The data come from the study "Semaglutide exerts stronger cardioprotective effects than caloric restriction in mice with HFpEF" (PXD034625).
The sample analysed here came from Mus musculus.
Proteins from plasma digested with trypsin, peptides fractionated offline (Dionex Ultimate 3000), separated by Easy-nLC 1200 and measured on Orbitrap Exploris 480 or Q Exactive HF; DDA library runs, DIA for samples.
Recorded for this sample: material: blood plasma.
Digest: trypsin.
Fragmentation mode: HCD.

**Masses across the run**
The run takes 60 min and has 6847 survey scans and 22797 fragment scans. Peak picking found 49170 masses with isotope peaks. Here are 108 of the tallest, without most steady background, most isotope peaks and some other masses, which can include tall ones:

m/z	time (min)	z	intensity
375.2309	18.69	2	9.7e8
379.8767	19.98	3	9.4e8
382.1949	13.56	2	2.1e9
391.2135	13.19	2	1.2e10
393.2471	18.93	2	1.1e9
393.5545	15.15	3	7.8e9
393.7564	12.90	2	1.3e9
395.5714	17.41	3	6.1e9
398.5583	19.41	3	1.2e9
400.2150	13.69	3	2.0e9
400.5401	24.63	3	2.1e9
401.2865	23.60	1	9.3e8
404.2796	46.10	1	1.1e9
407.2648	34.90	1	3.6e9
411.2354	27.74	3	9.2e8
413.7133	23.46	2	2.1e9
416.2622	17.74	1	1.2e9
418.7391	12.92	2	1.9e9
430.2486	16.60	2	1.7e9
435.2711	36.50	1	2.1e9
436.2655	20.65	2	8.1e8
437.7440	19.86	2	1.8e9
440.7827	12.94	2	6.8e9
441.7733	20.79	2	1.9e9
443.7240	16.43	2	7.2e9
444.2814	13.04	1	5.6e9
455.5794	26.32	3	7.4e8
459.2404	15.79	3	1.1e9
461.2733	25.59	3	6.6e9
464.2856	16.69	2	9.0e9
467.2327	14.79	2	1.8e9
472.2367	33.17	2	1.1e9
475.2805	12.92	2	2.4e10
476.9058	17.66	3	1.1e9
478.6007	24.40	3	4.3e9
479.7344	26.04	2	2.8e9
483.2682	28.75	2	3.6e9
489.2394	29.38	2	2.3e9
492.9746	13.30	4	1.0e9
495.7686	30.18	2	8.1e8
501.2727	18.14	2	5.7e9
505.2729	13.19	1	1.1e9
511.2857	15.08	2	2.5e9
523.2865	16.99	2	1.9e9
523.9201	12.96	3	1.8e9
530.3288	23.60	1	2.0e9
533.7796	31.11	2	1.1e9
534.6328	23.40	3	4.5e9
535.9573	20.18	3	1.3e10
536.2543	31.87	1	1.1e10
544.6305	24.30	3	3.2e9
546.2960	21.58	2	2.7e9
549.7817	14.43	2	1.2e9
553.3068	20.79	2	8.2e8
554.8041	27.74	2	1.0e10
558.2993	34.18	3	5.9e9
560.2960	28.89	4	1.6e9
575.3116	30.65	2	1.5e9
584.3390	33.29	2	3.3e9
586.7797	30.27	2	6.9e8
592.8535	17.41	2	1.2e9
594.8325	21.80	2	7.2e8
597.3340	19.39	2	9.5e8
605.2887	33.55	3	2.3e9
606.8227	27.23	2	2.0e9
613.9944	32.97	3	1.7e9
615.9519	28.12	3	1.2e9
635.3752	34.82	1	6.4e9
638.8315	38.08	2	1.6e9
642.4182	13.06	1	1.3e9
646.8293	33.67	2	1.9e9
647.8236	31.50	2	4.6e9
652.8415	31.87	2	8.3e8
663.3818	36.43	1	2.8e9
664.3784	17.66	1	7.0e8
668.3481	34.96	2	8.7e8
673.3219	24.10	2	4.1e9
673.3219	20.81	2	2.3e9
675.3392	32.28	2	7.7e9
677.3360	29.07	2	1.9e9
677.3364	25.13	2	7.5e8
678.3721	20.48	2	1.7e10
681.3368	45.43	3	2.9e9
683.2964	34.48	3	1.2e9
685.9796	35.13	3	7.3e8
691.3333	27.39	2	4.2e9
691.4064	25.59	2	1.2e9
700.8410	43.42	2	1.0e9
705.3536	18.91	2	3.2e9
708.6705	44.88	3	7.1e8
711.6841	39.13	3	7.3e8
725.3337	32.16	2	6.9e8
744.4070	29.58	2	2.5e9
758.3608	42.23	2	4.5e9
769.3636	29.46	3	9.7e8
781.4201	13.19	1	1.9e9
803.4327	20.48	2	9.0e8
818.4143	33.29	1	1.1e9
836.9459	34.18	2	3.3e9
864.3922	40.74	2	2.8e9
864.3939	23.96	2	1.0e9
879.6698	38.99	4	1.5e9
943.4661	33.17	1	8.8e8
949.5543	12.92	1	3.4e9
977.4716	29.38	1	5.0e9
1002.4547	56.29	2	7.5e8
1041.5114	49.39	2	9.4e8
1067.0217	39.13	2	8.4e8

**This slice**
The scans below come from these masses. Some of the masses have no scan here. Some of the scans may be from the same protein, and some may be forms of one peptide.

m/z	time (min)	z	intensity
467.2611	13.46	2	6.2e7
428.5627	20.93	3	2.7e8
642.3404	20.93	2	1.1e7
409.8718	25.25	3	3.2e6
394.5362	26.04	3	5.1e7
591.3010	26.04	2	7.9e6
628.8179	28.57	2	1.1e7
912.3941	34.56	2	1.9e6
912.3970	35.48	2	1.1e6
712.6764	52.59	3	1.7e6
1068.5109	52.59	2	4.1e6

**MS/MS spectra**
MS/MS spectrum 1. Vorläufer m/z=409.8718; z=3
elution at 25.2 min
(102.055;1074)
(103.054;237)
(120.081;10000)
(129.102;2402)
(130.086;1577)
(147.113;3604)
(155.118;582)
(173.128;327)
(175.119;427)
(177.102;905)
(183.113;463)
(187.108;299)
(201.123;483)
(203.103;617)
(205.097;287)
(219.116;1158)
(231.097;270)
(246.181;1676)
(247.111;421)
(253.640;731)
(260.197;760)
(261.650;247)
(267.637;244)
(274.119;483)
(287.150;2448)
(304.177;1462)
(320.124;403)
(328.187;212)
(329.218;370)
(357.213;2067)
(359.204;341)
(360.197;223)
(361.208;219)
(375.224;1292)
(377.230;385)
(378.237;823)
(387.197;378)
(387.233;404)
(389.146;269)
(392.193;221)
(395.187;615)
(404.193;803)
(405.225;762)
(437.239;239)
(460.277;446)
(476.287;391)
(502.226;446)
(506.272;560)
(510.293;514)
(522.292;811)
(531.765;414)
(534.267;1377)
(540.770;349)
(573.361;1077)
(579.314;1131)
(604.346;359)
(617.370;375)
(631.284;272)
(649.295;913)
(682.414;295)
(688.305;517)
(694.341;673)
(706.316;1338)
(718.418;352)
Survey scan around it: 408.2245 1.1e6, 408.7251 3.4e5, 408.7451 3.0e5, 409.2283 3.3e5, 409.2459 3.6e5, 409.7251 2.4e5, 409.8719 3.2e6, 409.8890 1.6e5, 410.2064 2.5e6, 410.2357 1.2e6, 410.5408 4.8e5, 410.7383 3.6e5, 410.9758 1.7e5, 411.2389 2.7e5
Call: FRTEDGFS(fo)LK
Posterior probability: 90%
Source protein: Antithrombin-III (Serpinc1, P32261)
Labelled peaks: 102.06 is E immonium | 120.08 is F immonium | 129.10 is y1-18 | 130.09 is y1-17 | 147.11 is y1 | 177.10 is internal-GF-28 | 203.10 is internal-TE-28 | 205.10 is internal-GF | 231.10 is internal-TE | 260.20 is y2 | 261.65 is y4^2+ | 267.64 is b4^2+ | 287.15 is b2-17 | 304.18 is b2 | 320.12 is internal-DGF | 357.21 is y3-18 | 375.22 is y3 | 377.23 is a3 | 387.20 is internal-RTE | 404.19 is precursor-17^3+ | 405.23 is b3 | 502.23 is internal-RTED | 506.27 is a4 | 522.29 is y4 | 531.77 is y9-18^2+ | 534.27 is b4 | 540.77 is y9^2+ | 579.31 is y5 | 631.28 is b5-18 | 649.30 is b5 | 688.31 is b6-18 | 694.34 is y6 | 706.32 is b6

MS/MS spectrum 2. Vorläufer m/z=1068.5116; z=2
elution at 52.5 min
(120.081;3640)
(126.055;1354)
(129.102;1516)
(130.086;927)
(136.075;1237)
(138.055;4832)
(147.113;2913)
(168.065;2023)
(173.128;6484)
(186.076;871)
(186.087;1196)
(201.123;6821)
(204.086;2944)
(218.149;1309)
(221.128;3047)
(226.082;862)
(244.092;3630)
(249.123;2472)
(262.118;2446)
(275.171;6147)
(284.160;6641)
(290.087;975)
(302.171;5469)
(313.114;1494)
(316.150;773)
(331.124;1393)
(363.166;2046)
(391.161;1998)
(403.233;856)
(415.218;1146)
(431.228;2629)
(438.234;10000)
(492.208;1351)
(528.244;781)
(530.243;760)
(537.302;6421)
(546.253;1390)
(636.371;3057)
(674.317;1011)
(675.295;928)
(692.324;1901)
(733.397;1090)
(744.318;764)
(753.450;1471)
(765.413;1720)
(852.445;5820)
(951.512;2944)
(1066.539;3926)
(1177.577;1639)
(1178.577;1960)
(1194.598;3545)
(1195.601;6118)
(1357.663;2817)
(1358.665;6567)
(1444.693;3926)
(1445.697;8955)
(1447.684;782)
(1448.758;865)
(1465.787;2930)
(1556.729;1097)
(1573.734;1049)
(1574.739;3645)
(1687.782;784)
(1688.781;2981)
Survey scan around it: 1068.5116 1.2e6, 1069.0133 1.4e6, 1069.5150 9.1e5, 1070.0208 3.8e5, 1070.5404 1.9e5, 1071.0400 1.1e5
Call: SLTFNESYQDVSEVVYGAK
Posterior probability: 99%
Source protein: Antithrombin-III (Serpinc1, P32261)
Labelled peaks: 120.08 is F immonium | 129.10 is y1-18 | 130.09 is y1-17 | 136.08 is Y immonium | 147.11 is y1 | 173.13 is a2 | 201.12 is b2 | 218.15 is y2 | 221.13 is internal-TF-28 | 226.08 is internal-NE-18 | 244.09 is internal-NE | 249.12 is internal-TF | 262.12 is internal-FN | 275.17 is y3 | 284.16 is b3-18 | 302.17 is b3 | 313.11 is internal-NES-18 | 316.15 is internal-VSE | 331.12 is internal-NES | 363.17 is internal-TFN | 391.16 is internal-FNE | 415.22 is internal-VSEV | 431.23 is b4-18 | 438.23 is y4 | 492.21 is internal-TFNE | 537.30 is y5 | 546.25 is b5-17 | 636.37 is y6 | 674.32 is b6-18 | 675.30 is b6-17 | 692.32 is b6 | 765.41 is y7 | 852.45 is y8 | 951.51 is y9 | 1066.54 is y10 | 1177.58 is y11-17 | 1178.58 is y11-17 13C | 1194.60 is y11 | 1357.66 is y12 | 1444.69 is y13 | 1573.73 is y14 | 1687.78 is y15

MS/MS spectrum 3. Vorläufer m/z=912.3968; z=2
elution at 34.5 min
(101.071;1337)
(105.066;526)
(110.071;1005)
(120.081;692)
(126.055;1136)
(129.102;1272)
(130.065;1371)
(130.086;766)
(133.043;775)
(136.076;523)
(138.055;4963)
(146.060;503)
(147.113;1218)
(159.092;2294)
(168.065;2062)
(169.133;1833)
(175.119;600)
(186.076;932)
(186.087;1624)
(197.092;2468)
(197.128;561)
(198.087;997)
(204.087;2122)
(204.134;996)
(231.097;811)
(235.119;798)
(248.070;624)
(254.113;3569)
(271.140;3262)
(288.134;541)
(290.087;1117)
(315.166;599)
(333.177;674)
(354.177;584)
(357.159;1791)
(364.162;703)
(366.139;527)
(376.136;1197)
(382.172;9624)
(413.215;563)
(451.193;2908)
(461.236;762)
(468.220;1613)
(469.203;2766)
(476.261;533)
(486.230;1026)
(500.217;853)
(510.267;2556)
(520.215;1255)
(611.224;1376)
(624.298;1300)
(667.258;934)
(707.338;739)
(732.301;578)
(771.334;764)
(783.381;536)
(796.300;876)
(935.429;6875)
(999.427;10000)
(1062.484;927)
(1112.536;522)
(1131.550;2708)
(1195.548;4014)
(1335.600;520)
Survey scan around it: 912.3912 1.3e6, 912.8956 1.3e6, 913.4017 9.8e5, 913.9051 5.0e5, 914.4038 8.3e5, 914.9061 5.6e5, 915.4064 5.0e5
Call: VD(-h2o)GQSC(cam)PVPMM(ox)YQEGK
Posterior probability: 85%
Source protein: Antithrombin-III (Serpinc1, P32261)
Labelled peaks: 101.07 is Q immonium | 129.10 is y1-18 | 130.09 is y1-17 | 133.04 is C(cam) immonium | 136.08 is Y immonium | 147.11 is y1 | 169.13 is internal-PV-28 | 186.09 is internal-GQ | 197.09 is b2 | 197.13 is internal-PV | 204.13 is y2 | 248.07 is internal-SC(cam) | 254.11 is b3 | 315.17 is y3-18 | 333.18 is y3 | 354.18 is a4 | 357.16 is internal-C(cam)PV | 364.16 is b4-18 | 376.14 is internal-PMM(ox) | 382.17 is b4 | 451.19 is b5-18 | 461.24 is y4 | 468.22 is y8-64^2+ | 469.20 is b5 | 500.22 is y8^2+ | 611.22 is b6-18 | 624.30 is y5 | 667.26 is internal-PMM(ox)YQ | 707.34 is y6-64 | 771.33 is y6 | 796.30 is internal-PMM(ox)YQE | 935.43 is y8-64 | 999.43 is y8 | 1131.55 is y10-64 | 1195.55 is y10

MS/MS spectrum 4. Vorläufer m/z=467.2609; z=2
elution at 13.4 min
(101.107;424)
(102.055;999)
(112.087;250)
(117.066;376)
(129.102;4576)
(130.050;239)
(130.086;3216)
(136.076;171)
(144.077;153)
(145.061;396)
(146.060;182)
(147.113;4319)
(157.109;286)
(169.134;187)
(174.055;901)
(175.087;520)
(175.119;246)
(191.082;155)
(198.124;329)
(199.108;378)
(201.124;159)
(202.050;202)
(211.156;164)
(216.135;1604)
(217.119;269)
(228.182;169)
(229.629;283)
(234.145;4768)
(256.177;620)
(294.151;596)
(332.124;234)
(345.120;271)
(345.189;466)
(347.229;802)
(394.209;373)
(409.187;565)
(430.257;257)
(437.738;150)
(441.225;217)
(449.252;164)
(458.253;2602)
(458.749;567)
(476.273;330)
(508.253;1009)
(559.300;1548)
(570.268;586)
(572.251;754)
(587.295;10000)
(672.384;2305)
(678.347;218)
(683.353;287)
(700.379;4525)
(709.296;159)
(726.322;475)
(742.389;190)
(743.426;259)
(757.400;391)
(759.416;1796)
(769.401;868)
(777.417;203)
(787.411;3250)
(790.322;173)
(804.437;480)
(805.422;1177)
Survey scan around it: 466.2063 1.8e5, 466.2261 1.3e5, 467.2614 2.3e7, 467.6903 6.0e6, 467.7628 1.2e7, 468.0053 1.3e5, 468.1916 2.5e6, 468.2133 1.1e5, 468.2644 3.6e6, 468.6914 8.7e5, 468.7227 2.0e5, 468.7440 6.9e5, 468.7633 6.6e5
Call: RVW(ox)ELSK
Posterior probability: 90%
Source protein: Antithrombin-III (Serpinc1, P32261)
Labelled peaks: 101.11 is K immonium | 102.06 is E immonium | 112.09 is R-17 immonium | 129.10 is y1-18 | 130.09 is y1-17 | 147.11 is y1 | 201.12 is internal-LS | 216.14 is y2-18 | 217.12 is y2-17 | 228.18 is a2 | 234.15 is y2 | 256.18 is b2 | 294.15 is b4^2+ | 332.12 is internal-W(ox)E | 347.23 is y3 | 394.21 is b6^2+ | 430.26 is a3 | 441.23 is b3-17 | 458.25 is b3 | 458.75 is precursor-17^2+ | 476.27 is y4 | 559.30 is a4 | 570.27 is b4-17 | 587.30 is b4 | 672.38 is a5 | 678.35 is y5 | 683.35 is b5-17 | 700.38 is b5 | 759.42 is a6 | 769.40 is b6-18 | 777.42 is y6 | 787.41 is b6

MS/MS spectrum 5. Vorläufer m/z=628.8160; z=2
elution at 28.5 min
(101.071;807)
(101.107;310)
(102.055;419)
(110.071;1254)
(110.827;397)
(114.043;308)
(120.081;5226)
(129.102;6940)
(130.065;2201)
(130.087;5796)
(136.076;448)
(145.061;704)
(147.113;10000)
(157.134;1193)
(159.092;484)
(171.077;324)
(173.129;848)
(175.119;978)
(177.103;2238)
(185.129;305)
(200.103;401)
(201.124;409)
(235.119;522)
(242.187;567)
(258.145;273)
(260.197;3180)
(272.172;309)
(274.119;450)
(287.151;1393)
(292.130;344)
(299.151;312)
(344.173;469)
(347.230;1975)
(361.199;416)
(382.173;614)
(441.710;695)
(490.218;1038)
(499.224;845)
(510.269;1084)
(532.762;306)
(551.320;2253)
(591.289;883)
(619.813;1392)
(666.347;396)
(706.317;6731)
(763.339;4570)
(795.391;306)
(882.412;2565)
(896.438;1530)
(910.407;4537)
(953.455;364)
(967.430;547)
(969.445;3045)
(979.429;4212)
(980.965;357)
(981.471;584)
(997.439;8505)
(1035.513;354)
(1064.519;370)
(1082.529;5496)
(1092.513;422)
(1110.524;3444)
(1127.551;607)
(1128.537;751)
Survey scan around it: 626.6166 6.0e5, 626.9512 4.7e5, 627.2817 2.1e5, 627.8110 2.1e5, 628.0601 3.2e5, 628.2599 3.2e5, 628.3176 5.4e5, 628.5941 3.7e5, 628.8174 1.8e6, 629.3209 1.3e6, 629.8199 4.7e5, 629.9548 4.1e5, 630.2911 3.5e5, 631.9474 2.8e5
Against scan 1, the neutral mass is about 29.02 Da heavier. Shared peaks include scan 1's y1 and y2. Moved by the same mass: scan 1's y4 to 551.32 (y5 here).
Call: (cam)-FRTEDGFSLK
Posterior probability: 70%
Source protein: Antithrombin-III (Serpinc1, P32261), if the peptide is right
Labelled peaks: 101.11 is K immonium | 102.06 is E immonium | 120.08 is F immonium | 129.10 is y1-18 | 130.09 is y1-17 | 147.11 is y1 | 173.13 is internal-SL-28 | 177.10 is a1 | 201.12 is internal-SL | 242.19 is y2-18 | 260.20 is y2 | 274.12 is internal-GFS-18 | 292.13 is internal-GFS | 344.17 is b2-17 | 347.23 is y3 | 361.20 is b2 | 382.17 is b6^2+ | 490.22 is b8-18^2+ | 499.22 is b8^2+ | 551.32 is y5 | 591.29 is b4 | 619.81 is precursor-18^2+ | 666.35 is y6 | 706.32 is b5 | 763.34 is b6 | 795.39 is y7 | 882.41 is a7 | 896.44 is y8 | 910.41 is b7 | 969.45 is a8 | 979.43 is b8-18 | 997.44 is b8 | 1035.51 is y9-17 | 1082.53 is a9 | 1092.51 is b9-18 | 1110.52 is b9

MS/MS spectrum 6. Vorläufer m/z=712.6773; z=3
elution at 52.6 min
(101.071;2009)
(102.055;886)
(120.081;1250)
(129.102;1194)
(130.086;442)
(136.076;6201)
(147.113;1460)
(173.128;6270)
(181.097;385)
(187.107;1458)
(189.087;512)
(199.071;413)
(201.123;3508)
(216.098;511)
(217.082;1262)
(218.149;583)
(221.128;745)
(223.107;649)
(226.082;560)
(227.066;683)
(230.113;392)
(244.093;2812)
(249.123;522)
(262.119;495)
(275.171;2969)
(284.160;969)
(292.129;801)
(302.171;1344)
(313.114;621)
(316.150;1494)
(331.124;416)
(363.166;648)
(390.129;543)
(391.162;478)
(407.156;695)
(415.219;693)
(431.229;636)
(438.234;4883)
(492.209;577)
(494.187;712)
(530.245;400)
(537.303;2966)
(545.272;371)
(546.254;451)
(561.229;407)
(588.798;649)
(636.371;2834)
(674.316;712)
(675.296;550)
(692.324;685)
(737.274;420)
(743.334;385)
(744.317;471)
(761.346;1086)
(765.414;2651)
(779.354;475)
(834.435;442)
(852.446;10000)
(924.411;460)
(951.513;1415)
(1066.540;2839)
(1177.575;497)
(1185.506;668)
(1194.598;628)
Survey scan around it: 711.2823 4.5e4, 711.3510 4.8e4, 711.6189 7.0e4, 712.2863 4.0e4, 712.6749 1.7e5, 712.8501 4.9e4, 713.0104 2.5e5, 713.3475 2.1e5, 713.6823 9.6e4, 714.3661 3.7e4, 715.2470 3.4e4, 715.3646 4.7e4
The same neutral mass as scan 2, at another charge and at about the same time. Shared peaks include scan 2's y4, y5, y6, y7, y8, y9, y10 and y11.
Call: SLTFNESYQDVSEVVYGAK
Posterior probability: 99%
Source protein: Antithrombin-III (Serpinc1, P32261)
Labelled peaks: 101.07 is Q immonium | 102.06 is E immonium | 120.08 is F immonium | 129.10 is y1-18 | 130.09 is y1-17 | 136.08 is Y immonium | 147.11 is y1 | 173.13 is a2 | 187.11 is internal-VS | 189.09 is internal-ES-28 | 199.07 is internal-ES-18 | 201.12 is b2 | 216.10 is internal-NE-28 | 217.08 is internal-ES | 218.15 is y2 | 221.13 is internal-TF-28 | 226.08 is internal-NE-18 | 244.09 is internal-NE | 249.12 is internal-TF | 262.12 is internal-FN | 275.17 is y3 | 284.16 is b3-18 | 292.13 is internal-YQ | 302.17 is b3 | 313.11 is internal-NES-18 | 316.15 is internal-VSE | 331.12 is internal-NES | 363.17 is internal-TFN | 391.16 is internal-FNE | 407.16 is internal-YQD | 415.22 is internal-VSEV | 431.23 is b4-18 | 438.23 is y4 | 492.21 is internal-TFNE | 494.19 is internal-NESY | 537.30 is y5 | 545.27 is b5-18 | 546.25 is b5-17 | 588.80 is y11-18^2+ | 636.37 is y6 | 674.32 is b6-18 | 675.30 is b6-17 | 692.32 is b6 | 761.35 is b7-18 | 765.41 is y7 | 779.35 is b7 | 834.44 is y8-18 | 852.45 is y8 | 924.41 is b8-18 | 951.51 is y9 | 1066.54 is y10 | 1177.58 is y11-17 | 1185.51 is b10 | 1194.60 is y11

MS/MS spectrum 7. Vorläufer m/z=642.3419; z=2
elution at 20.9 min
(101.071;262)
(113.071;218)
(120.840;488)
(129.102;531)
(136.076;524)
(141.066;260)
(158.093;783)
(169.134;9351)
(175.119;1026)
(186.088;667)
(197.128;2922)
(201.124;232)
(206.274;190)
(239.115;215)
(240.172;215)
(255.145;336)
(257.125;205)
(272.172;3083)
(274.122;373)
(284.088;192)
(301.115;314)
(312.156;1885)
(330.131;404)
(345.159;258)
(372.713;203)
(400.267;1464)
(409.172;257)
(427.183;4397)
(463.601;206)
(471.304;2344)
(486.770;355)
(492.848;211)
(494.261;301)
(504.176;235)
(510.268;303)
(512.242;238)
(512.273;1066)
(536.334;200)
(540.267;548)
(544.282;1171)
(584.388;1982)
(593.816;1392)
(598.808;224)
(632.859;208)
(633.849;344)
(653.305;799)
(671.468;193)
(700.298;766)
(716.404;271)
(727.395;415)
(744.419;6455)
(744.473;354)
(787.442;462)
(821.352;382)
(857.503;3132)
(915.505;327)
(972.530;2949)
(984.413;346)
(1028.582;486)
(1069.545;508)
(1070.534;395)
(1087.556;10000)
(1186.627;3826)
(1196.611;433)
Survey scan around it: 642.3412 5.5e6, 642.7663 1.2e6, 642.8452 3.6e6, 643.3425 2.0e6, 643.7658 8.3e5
Call: PVDDIC(cam)IAKPR
Posterior probability: 99%
Source protein: Antithrombin-III (Serpinc1, P32261)
Labelled peaks: 158.09 is y1-17 | 169.13 is a2 | 175.12 is y1 | 197.13 is b2 | 255.15 is y2-17 | 272.17 is y2 | 274.12 is internal-IC(cam) | 312.16 is b3 | 330.13 is internal-VDD | 345.16 is internal-C(cam)IA | 372.71 is y6^2+ | 400.27 is y3 | 409.17 is b4-18 | 427.18 is b4 | 471.30 is y4 | 486.77 is y8^2+ | 504.18 is internal-DDIC(cam) | 512.27 is a5 | 540.27 is b5 | 544.28 is y9^2+ | 584.39 is y5 | 593.82 is y10^2+ | 700.30 is b6 | 727.40 is y6-17 | 744.42 is y6 | 857.50 is y7 | 972.53 is y8 | 1069.55 is y9-18 | 1070.53 is y9-17 | 1087.56 is y9 | 1186.63 is y10

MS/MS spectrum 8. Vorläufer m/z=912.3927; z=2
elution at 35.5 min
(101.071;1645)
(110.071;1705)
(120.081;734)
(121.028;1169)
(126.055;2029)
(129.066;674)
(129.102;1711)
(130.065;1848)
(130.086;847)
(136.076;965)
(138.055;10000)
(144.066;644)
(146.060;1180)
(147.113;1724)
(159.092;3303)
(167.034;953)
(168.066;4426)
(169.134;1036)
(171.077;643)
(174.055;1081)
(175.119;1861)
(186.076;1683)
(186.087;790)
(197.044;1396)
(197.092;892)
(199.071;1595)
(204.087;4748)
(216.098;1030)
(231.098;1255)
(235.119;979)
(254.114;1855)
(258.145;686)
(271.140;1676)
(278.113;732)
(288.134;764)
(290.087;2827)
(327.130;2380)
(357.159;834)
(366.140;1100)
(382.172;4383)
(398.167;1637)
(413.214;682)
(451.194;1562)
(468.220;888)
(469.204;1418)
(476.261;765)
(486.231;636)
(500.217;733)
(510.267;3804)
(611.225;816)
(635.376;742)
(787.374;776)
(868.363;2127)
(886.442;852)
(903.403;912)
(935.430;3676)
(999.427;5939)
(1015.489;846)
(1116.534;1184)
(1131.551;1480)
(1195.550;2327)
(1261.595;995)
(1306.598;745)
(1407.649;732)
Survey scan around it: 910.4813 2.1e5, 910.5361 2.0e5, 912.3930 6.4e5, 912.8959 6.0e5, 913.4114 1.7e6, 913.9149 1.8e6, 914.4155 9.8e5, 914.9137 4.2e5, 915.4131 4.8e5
Call: VD(-h2o)GQSC(cam)PVPMM(ox)YQEGK
Posterior probability: 25%
Also possible: VD(-h2o)GQSC(cam)PVPM(ox)MYQEGK - 15%
Source protein: Antithrombin-III (Serpinc1, P32261), if the peptide is right
Labelled peaks for the first candidate: 101.07 is Q immonium | 129.10 is y1-18 | 130.09 is y1-17 | 136.08 is Y immonium | 147.11 is y1 | 197.09 is b2 | 254.11 is b3 | 357.16 is internal-C(cam)PV | 382.17 is b4 | 451.19 is b5-18 | 468.22 is y8-64^2+ | 469.20 is b5 | 500.22 is y8^2+ | 611.23 is b6-18 | 935.43 is y8-64 | 999.43 is y8 | 1131.55 is y10-64 | 1195.55 is y10

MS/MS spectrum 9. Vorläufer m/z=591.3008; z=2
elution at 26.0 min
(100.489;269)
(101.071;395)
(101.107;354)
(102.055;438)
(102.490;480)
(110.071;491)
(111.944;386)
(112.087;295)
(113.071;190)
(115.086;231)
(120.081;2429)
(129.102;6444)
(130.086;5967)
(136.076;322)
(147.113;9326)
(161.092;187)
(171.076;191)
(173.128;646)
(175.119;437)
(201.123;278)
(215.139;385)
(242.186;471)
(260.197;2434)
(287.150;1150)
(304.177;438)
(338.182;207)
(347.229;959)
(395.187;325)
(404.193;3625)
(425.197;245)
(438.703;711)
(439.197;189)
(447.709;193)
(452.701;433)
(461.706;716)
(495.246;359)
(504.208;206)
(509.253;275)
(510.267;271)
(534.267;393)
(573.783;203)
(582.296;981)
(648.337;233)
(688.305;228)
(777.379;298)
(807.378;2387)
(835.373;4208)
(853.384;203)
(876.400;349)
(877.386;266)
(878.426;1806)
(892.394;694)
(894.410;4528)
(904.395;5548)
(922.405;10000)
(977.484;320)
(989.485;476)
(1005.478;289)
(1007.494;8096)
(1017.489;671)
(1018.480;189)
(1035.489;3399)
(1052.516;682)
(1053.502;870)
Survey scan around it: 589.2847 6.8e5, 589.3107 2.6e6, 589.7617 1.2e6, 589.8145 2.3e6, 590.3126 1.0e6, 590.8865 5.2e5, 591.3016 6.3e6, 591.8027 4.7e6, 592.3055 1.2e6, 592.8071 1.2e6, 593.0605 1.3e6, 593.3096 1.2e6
Compared with scan 1, this peptide measures about 46.01 Da lighter. The peaks in common include that scan's b2, b4, y1 and y2. Shifted by that mass: that scan's y6 to 648.34.
Call: FRTED(-h2o)GFSLK
Posterior probability: 85%
Source protein: Antithrombin-III (Serpinc1, P32261)
Labelled peaks: 101.11 is K immonium | 102.06 is E immonium | 112.09 is R-17 immonium | 120.08 is F immonium | 129.10 is y1-18 | 130.09 is y1-17 | 147.11 is y1 | 173.13 is internal-SL-28 | 201.12 is internal-SL | 242.19 is y2-18 | 260.20 is y2 | 287.15 is b2-17 | 304.18 is b2 | 347.23 is y3 | 452.70 is b8-18^2+ | 461.71 is b8^2+ | 509.25 is y9-17^2+ | 534.27 is b4 | 582.30 is precursor-18^2+ | 648.34 is y6 | 688.31 is b6 | 777.38 is y7 | 807.38 is a7 | 835.37 is b7 | 878.43 is y8 | 894.41 is a8 | 904.40 is b8-18 | 922.41 is b8 | 1007.49 is a9 | 1035.49 is b9

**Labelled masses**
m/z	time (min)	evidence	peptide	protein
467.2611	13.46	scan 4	RVW(ox)ELSK	Serpinc1
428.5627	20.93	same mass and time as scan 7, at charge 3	PVDDIC(cam)IAKPR	Serpinc1
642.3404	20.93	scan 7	PVDDIC(cam)IAKPR	Serpinc1
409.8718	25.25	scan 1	FRTEDGFS(fo)LK	Serpinc1
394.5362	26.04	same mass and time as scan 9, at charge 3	FRTED(-h2o)GFSLK	Serpinc1
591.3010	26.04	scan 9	FRTED(-h2o)GFSLK	Serpinc1
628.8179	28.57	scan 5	(cam)-FRTEDGFSLK (uncertain)	Serpinc1, if the peptide is right
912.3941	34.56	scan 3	VD(-h2o)GQSC(cam)PVPMM(ox)YQEGK	Serpinc1
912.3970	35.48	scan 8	VD(-h2o)GQSC(cam)PVPMM(ox)YQEGK (only a guess)	Serpinc1, if the peptide is right
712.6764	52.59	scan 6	SLTFNESYQDVSEVVYGAK	Serpinc1
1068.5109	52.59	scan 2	SLTFNESYQDVSEVVYGAK	Serpinc1

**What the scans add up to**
- Scans 1, 2, 3, 4, 6, 7 and 9: 5 peptides of Antithrombin-III (Serpinc1, P32261). These scans cover residues 36-46, 80-86, 184-202, 275-290 and 356-365 of its 465 residues. Scans 5 and 8 may belong here too.